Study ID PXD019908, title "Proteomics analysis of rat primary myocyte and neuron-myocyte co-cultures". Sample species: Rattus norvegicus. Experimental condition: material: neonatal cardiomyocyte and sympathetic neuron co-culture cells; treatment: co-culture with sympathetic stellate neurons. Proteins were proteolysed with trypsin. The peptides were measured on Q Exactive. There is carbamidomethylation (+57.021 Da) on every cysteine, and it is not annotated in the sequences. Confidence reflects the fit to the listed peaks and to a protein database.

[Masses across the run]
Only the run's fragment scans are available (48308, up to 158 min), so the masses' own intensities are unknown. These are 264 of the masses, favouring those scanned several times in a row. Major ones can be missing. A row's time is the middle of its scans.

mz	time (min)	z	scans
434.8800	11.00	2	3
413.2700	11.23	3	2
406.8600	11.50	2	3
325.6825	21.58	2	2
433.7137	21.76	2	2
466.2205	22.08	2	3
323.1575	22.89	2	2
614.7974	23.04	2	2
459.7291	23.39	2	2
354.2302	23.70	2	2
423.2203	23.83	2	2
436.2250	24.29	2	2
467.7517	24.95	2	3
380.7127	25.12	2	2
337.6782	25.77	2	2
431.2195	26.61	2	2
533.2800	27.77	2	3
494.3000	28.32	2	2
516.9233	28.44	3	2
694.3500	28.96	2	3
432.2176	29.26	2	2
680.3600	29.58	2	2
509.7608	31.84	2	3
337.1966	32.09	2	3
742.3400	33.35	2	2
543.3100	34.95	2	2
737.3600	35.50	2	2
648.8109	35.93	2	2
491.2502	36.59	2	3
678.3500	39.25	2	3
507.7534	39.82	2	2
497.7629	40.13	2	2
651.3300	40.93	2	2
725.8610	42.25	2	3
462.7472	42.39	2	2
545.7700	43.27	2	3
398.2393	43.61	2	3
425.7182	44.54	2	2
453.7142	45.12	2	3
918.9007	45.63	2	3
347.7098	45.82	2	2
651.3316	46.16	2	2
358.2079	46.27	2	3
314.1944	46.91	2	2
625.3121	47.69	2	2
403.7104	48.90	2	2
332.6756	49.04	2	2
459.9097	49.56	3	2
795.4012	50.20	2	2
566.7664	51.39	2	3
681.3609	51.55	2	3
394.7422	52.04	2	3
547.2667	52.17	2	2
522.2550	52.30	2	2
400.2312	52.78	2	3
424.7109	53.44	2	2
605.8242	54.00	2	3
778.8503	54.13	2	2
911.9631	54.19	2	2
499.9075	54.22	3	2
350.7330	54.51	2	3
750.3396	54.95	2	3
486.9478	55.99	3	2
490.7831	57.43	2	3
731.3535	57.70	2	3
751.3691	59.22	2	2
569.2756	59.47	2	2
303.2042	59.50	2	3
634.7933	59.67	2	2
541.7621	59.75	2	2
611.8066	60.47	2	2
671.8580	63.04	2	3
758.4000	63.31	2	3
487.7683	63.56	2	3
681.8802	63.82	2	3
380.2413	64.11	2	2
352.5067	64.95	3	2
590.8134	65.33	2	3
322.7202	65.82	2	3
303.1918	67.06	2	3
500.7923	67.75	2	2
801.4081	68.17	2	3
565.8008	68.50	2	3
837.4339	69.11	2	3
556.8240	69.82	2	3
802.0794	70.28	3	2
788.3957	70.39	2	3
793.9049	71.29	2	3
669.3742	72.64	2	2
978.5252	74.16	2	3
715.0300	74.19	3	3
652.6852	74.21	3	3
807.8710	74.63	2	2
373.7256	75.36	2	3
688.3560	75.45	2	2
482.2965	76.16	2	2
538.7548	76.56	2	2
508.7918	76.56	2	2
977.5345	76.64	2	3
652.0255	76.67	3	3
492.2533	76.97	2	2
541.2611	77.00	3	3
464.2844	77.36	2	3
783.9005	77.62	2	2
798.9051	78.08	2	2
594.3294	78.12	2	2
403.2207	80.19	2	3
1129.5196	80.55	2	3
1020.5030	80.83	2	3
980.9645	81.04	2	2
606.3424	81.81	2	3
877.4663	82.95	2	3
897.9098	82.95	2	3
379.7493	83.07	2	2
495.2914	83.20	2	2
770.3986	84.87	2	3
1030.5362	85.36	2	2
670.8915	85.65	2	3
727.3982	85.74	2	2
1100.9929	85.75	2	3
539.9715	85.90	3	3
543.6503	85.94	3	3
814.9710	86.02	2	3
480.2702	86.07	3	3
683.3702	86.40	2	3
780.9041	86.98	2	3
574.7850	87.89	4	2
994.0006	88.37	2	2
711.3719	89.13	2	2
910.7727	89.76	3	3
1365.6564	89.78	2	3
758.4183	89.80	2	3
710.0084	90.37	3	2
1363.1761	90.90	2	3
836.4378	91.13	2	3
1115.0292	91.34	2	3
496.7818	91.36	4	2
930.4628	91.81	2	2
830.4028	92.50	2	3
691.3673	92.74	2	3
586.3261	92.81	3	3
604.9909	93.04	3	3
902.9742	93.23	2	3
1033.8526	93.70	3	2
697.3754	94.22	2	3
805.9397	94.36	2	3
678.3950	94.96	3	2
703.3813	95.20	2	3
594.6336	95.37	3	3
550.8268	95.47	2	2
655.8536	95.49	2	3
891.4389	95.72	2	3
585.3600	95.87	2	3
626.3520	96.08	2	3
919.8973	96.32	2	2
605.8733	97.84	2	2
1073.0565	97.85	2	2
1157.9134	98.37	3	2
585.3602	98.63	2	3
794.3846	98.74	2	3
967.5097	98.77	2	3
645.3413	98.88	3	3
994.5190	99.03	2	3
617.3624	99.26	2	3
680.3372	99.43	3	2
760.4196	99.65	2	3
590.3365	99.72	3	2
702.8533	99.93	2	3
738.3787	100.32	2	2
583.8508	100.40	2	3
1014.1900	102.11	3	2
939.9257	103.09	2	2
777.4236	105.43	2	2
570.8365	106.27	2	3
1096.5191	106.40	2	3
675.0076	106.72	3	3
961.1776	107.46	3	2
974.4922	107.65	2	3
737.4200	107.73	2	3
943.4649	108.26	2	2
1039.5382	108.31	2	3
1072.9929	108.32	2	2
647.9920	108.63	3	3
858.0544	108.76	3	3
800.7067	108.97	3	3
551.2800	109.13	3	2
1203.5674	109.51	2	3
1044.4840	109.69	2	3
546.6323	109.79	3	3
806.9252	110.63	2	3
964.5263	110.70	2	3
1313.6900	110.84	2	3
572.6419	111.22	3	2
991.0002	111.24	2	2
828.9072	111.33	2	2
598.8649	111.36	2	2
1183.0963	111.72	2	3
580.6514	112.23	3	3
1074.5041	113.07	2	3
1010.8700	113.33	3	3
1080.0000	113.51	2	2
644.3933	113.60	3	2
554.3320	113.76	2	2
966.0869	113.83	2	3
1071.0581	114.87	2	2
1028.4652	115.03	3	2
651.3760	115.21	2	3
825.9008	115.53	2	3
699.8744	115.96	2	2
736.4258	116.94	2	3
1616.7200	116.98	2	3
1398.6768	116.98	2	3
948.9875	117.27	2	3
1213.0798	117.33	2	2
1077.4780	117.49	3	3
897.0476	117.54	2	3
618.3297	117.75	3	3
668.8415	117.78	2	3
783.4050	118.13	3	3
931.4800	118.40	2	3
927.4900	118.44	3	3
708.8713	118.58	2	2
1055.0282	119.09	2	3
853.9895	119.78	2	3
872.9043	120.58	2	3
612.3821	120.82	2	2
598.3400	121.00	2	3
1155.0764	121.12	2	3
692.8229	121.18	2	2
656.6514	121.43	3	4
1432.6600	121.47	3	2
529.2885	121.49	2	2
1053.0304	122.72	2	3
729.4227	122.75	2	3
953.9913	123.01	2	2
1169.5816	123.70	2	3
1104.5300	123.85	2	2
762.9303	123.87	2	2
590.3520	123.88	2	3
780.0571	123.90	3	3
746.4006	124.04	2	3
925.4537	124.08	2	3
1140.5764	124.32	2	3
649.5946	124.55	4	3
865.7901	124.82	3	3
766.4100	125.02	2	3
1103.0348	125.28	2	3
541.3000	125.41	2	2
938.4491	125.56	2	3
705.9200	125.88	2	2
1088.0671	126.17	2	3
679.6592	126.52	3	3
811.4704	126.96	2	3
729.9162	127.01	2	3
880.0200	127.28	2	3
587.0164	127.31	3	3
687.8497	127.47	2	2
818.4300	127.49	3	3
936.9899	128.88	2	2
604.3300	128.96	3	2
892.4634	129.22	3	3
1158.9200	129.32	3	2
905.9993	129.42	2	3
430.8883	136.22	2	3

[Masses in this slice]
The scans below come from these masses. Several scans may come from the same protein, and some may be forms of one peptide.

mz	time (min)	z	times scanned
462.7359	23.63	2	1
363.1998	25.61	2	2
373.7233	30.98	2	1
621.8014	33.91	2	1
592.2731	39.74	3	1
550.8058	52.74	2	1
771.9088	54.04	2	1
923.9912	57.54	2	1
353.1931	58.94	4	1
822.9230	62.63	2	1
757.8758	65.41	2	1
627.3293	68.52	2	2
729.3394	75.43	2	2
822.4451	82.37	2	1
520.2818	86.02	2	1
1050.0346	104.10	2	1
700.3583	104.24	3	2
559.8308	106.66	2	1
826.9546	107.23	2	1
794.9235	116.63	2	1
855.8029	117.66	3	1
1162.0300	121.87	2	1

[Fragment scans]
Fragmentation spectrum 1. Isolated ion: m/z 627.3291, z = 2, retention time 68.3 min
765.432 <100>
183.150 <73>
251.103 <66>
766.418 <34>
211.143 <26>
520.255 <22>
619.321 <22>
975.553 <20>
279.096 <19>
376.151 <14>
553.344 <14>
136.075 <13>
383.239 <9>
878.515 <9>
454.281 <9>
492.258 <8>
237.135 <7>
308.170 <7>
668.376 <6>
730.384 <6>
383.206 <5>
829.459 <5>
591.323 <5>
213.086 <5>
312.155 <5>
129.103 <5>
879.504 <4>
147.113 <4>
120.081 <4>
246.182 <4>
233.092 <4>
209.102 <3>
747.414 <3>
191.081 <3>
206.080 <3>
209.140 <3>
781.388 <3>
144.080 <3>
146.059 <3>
Sequence: DYPLPDVAHVK
Reliability: 0.99
Labelled peaks: y1 147.113 | y2 246.182 | y3 383.239 | y4 454.281 | y5 553.344 | y6 668.376 | y7 765.432 | y8 878.515 | y9 975.553 | b2 279.096 | b3 376.151 | y1-H2O 129.103 | y7-H2O 747.414 | a2 251.103 | int. PL-CO 183.150 | int. AH 209.102 | int. HV-CO 209.140 | int. PL 211.143 | int. PD 213.086 | int. HV 237.135 | int. VAH 308.170 | int. PDV 312.155 | int. PDVAH 520.255 | int. PDVAHV 619.321 | immonium Y 136.075

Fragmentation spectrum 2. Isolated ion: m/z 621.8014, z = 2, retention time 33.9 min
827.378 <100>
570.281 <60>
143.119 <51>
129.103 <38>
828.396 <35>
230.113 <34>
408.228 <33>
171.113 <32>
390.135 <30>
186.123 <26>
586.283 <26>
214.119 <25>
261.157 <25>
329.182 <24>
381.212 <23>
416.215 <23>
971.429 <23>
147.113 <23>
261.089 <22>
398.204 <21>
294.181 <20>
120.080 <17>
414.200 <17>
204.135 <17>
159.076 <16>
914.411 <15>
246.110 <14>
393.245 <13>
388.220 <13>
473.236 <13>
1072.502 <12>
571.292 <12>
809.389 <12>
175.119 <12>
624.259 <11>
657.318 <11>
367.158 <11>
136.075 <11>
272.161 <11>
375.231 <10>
Sequence: no peptide assigned

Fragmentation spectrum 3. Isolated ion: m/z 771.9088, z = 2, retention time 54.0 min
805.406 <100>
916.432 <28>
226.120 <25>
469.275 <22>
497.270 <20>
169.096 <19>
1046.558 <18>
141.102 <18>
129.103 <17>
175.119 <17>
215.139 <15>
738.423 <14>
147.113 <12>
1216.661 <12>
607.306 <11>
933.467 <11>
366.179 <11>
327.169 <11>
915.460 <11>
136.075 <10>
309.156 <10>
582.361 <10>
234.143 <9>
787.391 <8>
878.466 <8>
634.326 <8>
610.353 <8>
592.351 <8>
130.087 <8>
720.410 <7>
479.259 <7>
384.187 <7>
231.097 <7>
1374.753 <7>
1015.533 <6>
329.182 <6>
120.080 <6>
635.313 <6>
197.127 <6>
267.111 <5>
Sequence: PAGTGLLQPTSGTQSK
Reliability: 0.99
Labelled peaks: y1 147.113 | y2 234.143 | y6 607.306 | y8 805.406 | y9 933.467 | y10 1046.558 | y12 1216.661 | b2 169.096 | b3 226.120 | b4 327.169 | b5 384.187 | b6 497.270 | b7 610.353 | b8 738.423 | y1-H2O 129.103 | y1-NH3 130.087 | y8-H2O 787.391 | y9-H2O 915.460 | y9-NH3 916.432 | b4-H2O 309.156 | b5-H2O 366.179 | b6-H2O 479.259 | b7-H2O 592.351 | b8-H2O 720.410 | a2 141.102 | a6 469.275 | a7 582.361 | int. GTGL 329.182

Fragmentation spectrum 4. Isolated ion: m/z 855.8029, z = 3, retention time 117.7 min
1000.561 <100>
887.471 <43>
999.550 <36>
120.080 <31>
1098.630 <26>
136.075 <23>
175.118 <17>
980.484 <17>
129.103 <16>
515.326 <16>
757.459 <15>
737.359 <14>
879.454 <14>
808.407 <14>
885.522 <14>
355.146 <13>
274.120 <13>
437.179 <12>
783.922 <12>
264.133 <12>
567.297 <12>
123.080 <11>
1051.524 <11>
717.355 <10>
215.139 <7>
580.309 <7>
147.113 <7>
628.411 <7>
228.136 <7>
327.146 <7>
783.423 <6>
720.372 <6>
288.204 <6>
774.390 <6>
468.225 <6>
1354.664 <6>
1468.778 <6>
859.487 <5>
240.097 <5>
Sequence: (pyro)-QQLNIHGLLPPCIVNQEIQVLR
Reliability: 0.99
Labelled peaks: y1 175.118 | y2 288.204 | y4 515.326 | y5 628.411 | y6 757.459 | y7 885.522 | y8 999.550 | y9 1098.630 | y12 1468.778 | y13(2+) 783.423 | b2 240.097 | b5 580.309 | b6 717.355 | b7 774.390 | b8 887.471 | b9 1000.561 | b14(2+) 783.922 | int. LN 228.136 | int. CI 274.120 | int. LPPC 468.225 | int. PPCIV 567.297

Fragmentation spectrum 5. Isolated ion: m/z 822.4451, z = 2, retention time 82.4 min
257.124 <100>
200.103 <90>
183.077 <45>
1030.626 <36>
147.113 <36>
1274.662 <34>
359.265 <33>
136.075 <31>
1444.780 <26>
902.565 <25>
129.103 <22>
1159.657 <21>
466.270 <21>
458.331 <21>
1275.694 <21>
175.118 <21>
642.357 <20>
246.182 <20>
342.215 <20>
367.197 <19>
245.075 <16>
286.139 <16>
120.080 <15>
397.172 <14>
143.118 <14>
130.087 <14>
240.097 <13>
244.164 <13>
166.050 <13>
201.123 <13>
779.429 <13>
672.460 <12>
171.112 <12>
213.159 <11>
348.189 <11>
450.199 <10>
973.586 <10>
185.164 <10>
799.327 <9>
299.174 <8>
Sequence: AQGLDEGATETLVLVK
Reliability: 0.99
Labelled peaks: y1 147.113 | y2 246.182 | y3 359.265 | y4 458.331 | y6 672.460 | y8 902.565 | y9 973.586 | y10 1030.626 | y11 1159.657 | y12 1274.662 | y14 1444.780 | b2 200.103 | b3 257.124 | y1-H2O 129.103 | y1-NH3 130.087 | b2-NH3 183.077 | b3-NH3 240.097 | int. GL-CO 143.118 | int. GL 171.112 | int. LV-CO 185.164 | int. LV 213.159 | int. DE 245.075 | int. GLD 286.139

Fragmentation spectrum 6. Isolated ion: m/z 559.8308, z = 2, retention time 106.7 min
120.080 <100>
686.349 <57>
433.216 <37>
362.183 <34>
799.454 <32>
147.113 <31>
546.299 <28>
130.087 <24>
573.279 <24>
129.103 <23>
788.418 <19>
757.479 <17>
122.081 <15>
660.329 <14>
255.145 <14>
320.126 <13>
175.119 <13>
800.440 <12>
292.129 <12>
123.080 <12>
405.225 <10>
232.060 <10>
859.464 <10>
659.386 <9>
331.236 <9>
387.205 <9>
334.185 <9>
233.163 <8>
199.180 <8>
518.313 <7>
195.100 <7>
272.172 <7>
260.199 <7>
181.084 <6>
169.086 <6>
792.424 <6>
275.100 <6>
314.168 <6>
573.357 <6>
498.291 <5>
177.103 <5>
Sequence: (pyro)-QLHALLEALK
Reliability: 0.99
Labelled peaks: y1 147.113 | y2 260.199 | y3 331.236 | y5 573.357 | y7 757.479 | b3 362.183 | b4 433.216 | b5 546.299 | b6 659.386 | b7 788.418 | b8 859.464 | y1-H2O 129.103 | y1-NH3 130.087 | a3 334.185 | a4 405.225 | int. LEA 314.168

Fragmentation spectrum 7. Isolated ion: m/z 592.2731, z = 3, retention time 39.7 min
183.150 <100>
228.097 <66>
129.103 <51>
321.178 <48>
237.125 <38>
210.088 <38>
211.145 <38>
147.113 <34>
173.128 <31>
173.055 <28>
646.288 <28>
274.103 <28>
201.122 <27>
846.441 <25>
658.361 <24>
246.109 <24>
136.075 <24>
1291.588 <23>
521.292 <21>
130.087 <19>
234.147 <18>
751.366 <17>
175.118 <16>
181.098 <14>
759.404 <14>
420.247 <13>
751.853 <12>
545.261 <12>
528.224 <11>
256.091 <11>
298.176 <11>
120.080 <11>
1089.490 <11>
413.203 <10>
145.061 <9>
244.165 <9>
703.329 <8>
Sequence: DGTPLSDDQSTHTVSSK
Reliability: 0.99
Labelled peaks: y1 147.113 | y2 234.147 | y3 321.178 | y4 420.247 | y5 521.292 | y6 658.361 | y7 759.404 | y8 846.441 | y10(2+) 545.261 | y12 1291.588 | y12(2+) 646.288 | y14(2+) 751.366 | b2 173.055 | b3 274.103 | y1-H2O 129.103 | y1-NH3 130.087 | b3-H2O 256.091 | a2 145.061 | a3 246.109 | int. LS-CO 173.128 | int. PL-CO 183.150 | int. LS 201.122 | int. PL 211.145 | int. PLS 298.176 | int. PLSD 413.203

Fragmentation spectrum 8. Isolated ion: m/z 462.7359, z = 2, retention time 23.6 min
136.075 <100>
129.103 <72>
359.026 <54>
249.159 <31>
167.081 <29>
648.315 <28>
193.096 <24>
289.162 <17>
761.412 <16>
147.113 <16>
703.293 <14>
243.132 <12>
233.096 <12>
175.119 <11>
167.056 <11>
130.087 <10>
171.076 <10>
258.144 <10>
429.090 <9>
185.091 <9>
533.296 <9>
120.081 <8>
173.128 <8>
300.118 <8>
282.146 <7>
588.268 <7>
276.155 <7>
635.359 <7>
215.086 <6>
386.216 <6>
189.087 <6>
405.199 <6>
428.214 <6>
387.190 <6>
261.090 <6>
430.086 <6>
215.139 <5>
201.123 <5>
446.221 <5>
Sequence: YLDKEEK
Reliability: 0.99
Labelled peaks: y1 147.113 | y2 276.155 | y3 405.199 | y4 533.296 | y5 648.315 | y6 761.412 | y1-H2O 129.103 | y1-NH3 130.087 | y2-H2O 258.144 | y3-H2O 387.190 | a2 249.159 | immonium Y 136.075

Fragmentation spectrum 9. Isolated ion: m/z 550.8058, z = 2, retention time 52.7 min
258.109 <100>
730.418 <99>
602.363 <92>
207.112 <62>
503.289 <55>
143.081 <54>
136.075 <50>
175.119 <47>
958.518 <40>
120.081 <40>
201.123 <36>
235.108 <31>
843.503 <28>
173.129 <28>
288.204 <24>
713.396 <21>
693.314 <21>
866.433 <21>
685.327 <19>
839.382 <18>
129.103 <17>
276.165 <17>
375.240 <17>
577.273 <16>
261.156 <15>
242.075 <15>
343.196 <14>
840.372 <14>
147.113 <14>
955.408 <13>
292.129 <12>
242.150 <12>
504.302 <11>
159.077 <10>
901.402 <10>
Sequence: AADLQVQVTR
Reliability: 0.99
Labelled peaks: y1 175.119 | y2 276.165 | y3 375.240 | y4 503.289 | y5 602.363 | y6 730.418 | y7 843.503 | y8 958.518 | b2 143.081 | b3 258.109 | y6-NH3 713.396 | int. VT-CO 173.129 | int. VT 201.123 | int. LQ 242.150

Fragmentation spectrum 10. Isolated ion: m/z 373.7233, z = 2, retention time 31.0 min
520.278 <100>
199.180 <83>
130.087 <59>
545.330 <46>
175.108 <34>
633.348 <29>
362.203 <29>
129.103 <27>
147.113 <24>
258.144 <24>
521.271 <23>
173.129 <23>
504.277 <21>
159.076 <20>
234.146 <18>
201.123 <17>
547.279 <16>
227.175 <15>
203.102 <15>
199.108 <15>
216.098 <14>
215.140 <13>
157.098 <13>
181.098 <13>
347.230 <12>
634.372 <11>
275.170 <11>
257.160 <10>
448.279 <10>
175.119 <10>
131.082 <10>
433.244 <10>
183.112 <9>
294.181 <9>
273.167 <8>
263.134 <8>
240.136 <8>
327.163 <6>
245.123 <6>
Sequence: LLSASQK
Reliability: 0.99
Labelled peaks: y1 147.113 | y2 275.170 | y3 362.203 | y4 433.244 | y5 520.278 | y6 633.348 | b2 227.175 | y1-H2O 129.103 | y1-NH3 130.087 | y2-H2O 257.160 | y2-NH3 258.144 | a2 199.180 | int. SA-CO 131.082 | int. SA 159.076 | int. LS-CO 173.129 | int. LS-H2O 183.112 | int. LS 201.123 | int. SQ 216.098

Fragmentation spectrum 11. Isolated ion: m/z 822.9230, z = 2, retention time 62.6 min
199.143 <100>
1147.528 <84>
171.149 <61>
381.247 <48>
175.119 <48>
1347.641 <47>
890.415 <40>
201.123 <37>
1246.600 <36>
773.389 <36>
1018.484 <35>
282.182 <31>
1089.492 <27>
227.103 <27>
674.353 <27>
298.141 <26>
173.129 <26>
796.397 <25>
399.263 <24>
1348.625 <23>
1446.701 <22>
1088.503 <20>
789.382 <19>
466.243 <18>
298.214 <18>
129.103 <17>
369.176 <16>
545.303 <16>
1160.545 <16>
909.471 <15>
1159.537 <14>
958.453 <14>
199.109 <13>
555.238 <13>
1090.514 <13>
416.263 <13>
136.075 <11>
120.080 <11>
Sequence: VVVTVEQTDEELQR
Reliability: 0.99
Labelled peaks: y1 175.119 | y3 416.263 | y4 545.303 | y5 674.353 | y6 789.382 | y7 890.415 | y8 1018.484 | y9 1147.528 | y10 1246.600 | y11 1347.641 | y12 1446.701 | y13(2+) 773.389 | b2 199.143 | b3 298.214 | b4 399.263 | b4-H2O 381.247 | a2 171.149 | int. VT-CO 173.129 | int. VT 201.123

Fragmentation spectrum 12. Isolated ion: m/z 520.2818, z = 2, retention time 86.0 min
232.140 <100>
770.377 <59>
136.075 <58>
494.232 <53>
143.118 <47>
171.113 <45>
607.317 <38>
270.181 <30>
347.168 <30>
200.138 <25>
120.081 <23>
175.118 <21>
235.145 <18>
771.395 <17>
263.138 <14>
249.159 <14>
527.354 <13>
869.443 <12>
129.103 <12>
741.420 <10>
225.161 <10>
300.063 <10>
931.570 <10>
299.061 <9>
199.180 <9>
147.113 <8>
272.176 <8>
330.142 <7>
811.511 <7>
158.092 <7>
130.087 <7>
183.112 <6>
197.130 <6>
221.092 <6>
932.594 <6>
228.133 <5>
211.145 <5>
Sequence: GLVYIFN(deam)GR
Reliability: 0.99
Labelled peaks: y1 175.118 | y2 232.140 | y3 347.168 | y4 494.232 | y5 607.317 | y6 770.377 | y7 869.443 | b2 171.113 | b3 270.181 | y1-NH3 158.092 | y3-NH3 330.142 | a2 143.118 | int. VY-CO 235.145 | int. VY 263.138 | immonium F 120.081 | immonium Y 136.075

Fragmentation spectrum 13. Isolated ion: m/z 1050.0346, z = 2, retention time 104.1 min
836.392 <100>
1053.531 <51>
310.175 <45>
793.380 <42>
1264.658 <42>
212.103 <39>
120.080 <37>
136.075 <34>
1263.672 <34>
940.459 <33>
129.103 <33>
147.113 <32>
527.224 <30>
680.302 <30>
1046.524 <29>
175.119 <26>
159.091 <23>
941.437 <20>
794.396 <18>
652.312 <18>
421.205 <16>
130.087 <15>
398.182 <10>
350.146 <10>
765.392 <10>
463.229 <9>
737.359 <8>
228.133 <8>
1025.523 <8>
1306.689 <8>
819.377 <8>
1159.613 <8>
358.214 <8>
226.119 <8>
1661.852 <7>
Sequence: GVSSPDHIFLPIPNWEYK
Reliability: 0.90
Labelled peaks: y1 147.113 | y2 310.175 | y6 836.392 | y8 1046.524 | y9 1159.613 | y10 1306.689 | b7 680.302 | b8 793.380 | b9 940.459 | b10 1053.531 | b12 1263.672 | y1-NH3 130.087 | y3-H2O 421.205 | y6-NH3 819.377 | b3-H2O 226.119 | a2 129.103 | a8 765.392 | int. PN 212.103 | int. PDH 350.146 | int. FLP 358.214 | int. PNW 398.182 | int. PDHI 463.229 | int. PNWE 527.224 | int. PIPNWE 737.359 | immonium F 120.080 | immonium Y 136.075 | immonium W 159.091

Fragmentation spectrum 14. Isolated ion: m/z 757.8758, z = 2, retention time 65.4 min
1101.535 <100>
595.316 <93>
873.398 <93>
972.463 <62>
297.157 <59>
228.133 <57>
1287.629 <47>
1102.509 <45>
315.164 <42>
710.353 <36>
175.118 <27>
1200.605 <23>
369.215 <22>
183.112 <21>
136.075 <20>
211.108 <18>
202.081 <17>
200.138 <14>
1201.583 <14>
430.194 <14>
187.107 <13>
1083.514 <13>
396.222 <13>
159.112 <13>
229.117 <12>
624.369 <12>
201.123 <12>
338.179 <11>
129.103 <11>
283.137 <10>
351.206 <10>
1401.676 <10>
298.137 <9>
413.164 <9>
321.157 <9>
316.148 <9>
Sequence: INSVEVYDGTVYR
Reliability: 0.99
Labelled peaks: y1 175.118 | y2 338.179 | y5 595.316 | y6 710.353 | y7 873.398 | y8 972.463 | y9 1101.535 | y10 1200.605 | y11 1287.629 | y12 1401.676 | b2 228.133 | b3 315.164 | y2-NH3 321.157 | y9-H2O 1083.514 | b2-NH3 211.108 | b3-H2O 297.157 | b3-NH3 298.137 | b4-H2O 396.222 | a2 200.138 | int. SV-CO 159.112 | int. TV-H2O 183.112 | int. SV 187.107 | int. TV 201.123 | int. NS 202.081 | int. VE 229.117 | int. SVE 316.148 | int. NSVE 430.194 | immonium Y 136.075

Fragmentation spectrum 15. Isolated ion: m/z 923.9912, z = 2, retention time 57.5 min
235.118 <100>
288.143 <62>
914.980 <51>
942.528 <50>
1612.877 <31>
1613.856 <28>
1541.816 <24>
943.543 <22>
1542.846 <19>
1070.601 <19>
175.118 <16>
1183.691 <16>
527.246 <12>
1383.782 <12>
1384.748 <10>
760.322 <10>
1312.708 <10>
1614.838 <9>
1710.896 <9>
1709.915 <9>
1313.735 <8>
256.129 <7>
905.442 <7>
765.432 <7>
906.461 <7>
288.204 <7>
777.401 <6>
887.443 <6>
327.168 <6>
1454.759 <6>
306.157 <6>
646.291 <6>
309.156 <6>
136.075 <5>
Sequence: HPASAAEIQPQTQVTLR
Reliability: 0.99
Labelled peaks: y1 175.118 | y2 288.204 | y8 942.528 | y9 1070.601 | y10 1183.691 | y11 1312.708 | y12 1383.782 | y14 1541.816 | y15 1612.877 | y16 1709.915 | b2 235.118 | b3 306.157 | b8 777.401 | b9 905.442 | b3-H2O 288.143 | b7-H2O 646.291 | b9-H2O 887.443 | precursor-H2O(2+) 914.980 | int. PAS 256.129 | int. PQT-H2O 309.156 | int. PQT 327.168 | int. PASAAE 527.246

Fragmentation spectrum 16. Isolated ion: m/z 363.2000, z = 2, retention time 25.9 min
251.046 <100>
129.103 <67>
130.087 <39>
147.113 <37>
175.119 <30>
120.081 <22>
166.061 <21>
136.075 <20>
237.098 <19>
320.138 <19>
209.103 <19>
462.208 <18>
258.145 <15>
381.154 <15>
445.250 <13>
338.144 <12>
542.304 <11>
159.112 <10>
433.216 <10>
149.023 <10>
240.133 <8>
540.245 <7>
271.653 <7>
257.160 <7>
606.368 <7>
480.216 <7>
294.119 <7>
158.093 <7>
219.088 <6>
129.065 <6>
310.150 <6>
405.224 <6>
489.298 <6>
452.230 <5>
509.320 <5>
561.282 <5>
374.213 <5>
Sequence: (fo)-AHGSVVK
Reliability: 0.85
Other possibilities: none of these (prob. 0.15)
Labelled peaks: y1 147.113 | y5 489.298 | b2 237.098 | b3 294.119 | b4 381.154 | b5 480.216 | y1-H2O 129.103 | y1-NH3 130.087 | b2-H2O 219.088 | b5-H2O 462.208 | b6-H2O 561.282 | a2 209.103

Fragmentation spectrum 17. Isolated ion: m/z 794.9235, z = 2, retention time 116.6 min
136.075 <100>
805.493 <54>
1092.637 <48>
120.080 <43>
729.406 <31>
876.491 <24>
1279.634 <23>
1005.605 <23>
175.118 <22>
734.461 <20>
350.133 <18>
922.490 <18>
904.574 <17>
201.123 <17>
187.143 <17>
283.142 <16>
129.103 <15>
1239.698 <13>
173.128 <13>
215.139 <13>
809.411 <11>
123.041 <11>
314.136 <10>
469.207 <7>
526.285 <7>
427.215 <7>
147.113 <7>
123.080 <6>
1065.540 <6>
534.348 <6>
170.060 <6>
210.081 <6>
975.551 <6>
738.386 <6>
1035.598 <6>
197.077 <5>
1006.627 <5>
Sequence: ADYFSTVATVVFLR
Reliability: 0.99
Labelled peaks: y1 175.118 | y6 734.461 | y7 805.493 | y9 1005.605 | y10 1092.637 | y11 1239.698 | b3 350.133 | int. TV-CO 173.128 | int. TV 201.123 | immonium F 120.080 | immonium Y 136.075

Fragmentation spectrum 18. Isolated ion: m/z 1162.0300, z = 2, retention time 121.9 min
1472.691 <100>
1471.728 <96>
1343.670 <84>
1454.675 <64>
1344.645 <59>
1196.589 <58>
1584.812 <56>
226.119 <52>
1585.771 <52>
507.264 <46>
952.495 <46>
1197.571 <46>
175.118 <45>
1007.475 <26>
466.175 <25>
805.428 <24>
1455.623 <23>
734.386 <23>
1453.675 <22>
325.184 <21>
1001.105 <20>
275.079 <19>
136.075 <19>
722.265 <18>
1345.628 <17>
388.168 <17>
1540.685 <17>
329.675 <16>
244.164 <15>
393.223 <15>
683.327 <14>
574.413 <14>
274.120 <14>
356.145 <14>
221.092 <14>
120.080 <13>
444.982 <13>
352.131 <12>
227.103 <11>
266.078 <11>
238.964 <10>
Sequence: YGMNCLIQFEDFANLNAFR
Reliability: 0.99
Labelled peaks: y1 175.118 | y3 393.223 | y4 507.264 | y6 734.386 | y7 805.428 | y8 952.495 | b2 221.092 | b3 352.131 | b4 466.175 | y12-H2O 1453.675 | y12-NH3 1454.675 | b6-NH3 722.265 | immonium F 120.080 | immonium Y 136.075

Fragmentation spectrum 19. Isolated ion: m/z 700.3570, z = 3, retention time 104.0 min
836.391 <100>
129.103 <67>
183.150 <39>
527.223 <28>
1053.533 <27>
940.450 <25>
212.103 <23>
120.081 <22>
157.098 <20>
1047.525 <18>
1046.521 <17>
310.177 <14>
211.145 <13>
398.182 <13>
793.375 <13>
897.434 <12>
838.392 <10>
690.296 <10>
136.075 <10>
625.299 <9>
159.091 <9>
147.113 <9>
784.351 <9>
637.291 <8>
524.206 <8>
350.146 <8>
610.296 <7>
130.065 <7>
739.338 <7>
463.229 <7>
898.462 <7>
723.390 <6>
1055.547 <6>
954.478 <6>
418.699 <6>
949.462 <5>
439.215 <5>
Same neutral mass as scan 13, in a different charge state and at about the same time. Shared peaks include that scan's b8, b9, b10, y1, y2, y6 and y8.
Sequence: GVSSPDHIFLPIPNWEYK
Reliability: 0.99
Labelled peaks: y1 147.113 | y2 310.177 | y3 439.215 | y4 625.299 | y5 739.338 | y6 836.391 | y6(2+) 418.699 | y7 949.462 | y8 1046.521 | b2 157.098 | b8 793.375 | b9 940.450 | b10 1053.533 | a2 129.103 | int. LP-CO 183.150 | int. LP 211.145 | int. PN 212.103 | int. PDH 350.146 | int. PNW 398.182 | int. PDHI 463.229 | int. PNWE 527.223 | int. PDHIF 610.296 | immonium F 120.081 | immonium Y 136.075 | immonium W 159.091 | y8 isotope 1047.525

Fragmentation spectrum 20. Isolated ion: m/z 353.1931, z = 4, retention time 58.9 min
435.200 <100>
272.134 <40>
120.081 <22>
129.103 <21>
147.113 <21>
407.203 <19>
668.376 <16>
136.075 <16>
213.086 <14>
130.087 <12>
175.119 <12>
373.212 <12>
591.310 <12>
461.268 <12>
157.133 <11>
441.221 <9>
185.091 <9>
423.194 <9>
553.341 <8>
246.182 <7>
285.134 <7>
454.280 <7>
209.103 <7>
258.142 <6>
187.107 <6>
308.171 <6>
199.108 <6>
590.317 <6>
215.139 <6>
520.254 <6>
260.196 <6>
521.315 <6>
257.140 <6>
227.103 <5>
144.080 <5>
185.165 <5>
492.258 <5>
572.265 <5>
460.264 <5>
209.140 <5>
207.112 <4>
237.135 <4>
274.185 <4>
Relative to scan 1, the neutral mass is about 156.10 Da heavier. Shared peaks include scan 1's y1, y2, y4, y5 and y6. Moved by the same mass: that scan's b2 to 435.200 (b3 here).
Sequence: RDYPLPDVAHVK
Reliability: 0.99
Labelled peaks: y1 147.113 | y2 246.182 | y4 454.280 | y5 553.341 | y6 668.376 | b2 272.134 | b3 435.200 | y1-H2O 129.103 | y1-NH3 130.087 | a3 407.203 | int. PD-CO 185.091 | int. AH 209.103 | int. HV-CO 209.140 | int. PD 213.086 | int. HV 237.135 | int. VAH 308.171 | int. PDVAH 520.254 | immonium Y 136.075

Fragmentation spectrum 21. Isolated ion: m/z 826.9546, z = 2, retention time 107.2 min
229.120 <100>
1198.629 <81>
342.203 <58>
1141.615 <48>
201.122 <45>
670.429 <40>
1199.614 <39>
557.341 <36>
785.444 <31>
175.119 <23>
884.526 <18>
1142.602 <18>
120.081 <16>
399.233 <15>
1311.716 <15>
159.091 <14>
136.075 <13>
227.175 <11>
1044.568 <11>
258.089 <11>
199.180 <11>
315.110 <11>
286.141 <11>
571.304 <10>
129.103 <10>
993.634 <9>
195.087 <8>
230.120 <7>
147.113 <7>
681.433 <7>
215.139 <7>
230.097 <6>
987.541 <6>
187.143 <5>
Sequence: DLLLGPCVDLPLTAR
Reliability: 0.99
Labelled peaks: y1 175.119 | y5 557.341 | y6 670.429 | y7 785.444 | y8 884.526 | y9 1044.568 | y10 1141.615 | y10(2+) 571.304 | y11 1198.629 | y12 1311.716 | b2 229.120 | b3 342.203 | a2 201.122 | int. LT-CO 187.143 | int. LL-CO 199.180 | int. LT 215.139 | int. LL 227.175

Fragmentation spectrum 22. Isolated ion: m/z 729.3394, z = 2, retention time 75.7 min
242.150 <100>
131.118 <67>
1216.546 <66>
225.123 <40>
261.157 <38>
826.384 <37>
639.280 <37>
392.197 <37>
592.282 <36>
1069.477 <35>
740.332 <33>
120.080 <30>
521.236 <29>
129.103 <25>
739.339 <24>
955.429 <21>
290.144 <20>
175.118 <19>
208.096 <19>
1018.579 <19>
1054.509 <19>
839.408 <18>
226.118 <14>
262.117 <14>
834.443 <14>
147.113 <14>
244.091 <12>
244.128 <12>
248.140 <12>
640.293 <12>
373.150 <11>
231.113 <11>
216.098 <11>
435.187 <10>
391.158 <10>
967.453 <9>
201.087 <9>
Sequence: IQFNESFAEMNK
Reliability: 0.99
Labelled peaks: y1 147.113 | y2 261.157 | y3 392.197 | y4 521.236 | y5 592.282 | y6 739.339 | y7 826.384 | y8 955.429 | y9 1069.477 | y10 1216.546 | b2 242.150 | y1-H2O 129.103 | y2-NH3 244.128 | b2-NH3 225.123 | int. AE 201.087 | int. NE-CO 216.098 | int. NE 244.091 | int. ESFA 435.187 | immonium F 120.080

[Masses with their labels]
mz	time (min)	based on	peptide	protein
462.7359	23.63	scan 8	YLDKEEK	Sptlc1
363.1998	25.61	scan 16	(fo)-AHGSVVK	Cox4i1
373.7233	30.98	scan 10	LLSASQK	Cox4i1
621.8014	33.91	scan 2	no label	-
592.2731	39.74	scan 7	DGTPLSDDQSTHTVSSK	Ptk7
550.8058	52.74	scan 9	AADLQVQVTR	Bcat2
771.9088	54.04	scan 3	PAGTGLLQPTSGTQSK	Rpa1
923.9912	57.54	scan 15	HPASAAEIQPQTQVTLR	Ptk7
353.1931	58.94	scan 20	RDYPLPDVAHVK	Cox4i1
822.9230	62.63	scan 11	VVVTVEQTDEELQR	Sptlc1
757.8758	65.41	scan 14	INSVEVYDGTVYR	Ptk7
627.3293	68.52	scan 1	DYPLPDVAHVK	Cox4i1
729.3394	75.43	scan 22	IQFNESFAEMNK	Cox4i1
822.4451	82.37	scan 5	AQGLDEGATETLVLVK	Ptk7
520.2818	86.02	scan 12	GLVYIFN(deam)GR	Itgav
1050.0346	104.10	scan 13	GVSSPDHIFLPIPNWEYK	Itgav
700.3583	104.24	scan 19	GVSSPDHIFLPIPNWEYK	Itgav
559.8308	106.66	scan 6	(pyro)-QLHALLEALK	Lamb2
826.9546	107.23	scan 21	DLLLGPCVDLPLTAR	Arhgef2
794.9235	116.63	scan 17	ADYFSTVATVVFLR	Rpa1
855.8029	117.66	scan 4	(pyro)-QQLNIHGLLPPCIVNQEIQVLR	a variant or close relative of Me1
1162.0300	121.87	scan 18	YGMNCLIQFEDFANLNAFR	Me1

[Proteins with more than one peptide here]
- Scans 1, 10, 16, 20 and 22: 5 peptides of Cytochrome c oxidase subunit 4 isoform 1, mitochondrial (Cox4i1, P10888). These scans cover residues 23-29, 42-60 and 84-95 of its 169 residues.
- Scans 3 and 17: 2 peptides of Replication protein A subunit (Rpa1, Q7TP21). These scans cover residues 155-170 and 517-530 of its 680 residues.
- Scans 4 and 18: 2 peptides of NADP-dependent malic enzyme (Me1, P13697) or of its close relatives.
- Scans 5, 7, 14 and 15: 4 peptides of Inactive tyrosine-protein kinase 7 (Ptk7, A0A8I6ALM9). These scans cover residues 142-158, 174-190, 477-489 and 824-839 of its 1079 residues.
- Scans 8 and 11: 2 peptides of Serine palmitoyltransferase 1 (Sptlc1, D4A2H2). These scans cover residues 431-437 and 446-459 of its 473 residues.
- Scans 12, 13 and 19: 2 peptides of Integrin subunit alpha V (Itgav, F1LZX9). These scans cover residues 401-409 and 776-793 of its 1043 residues.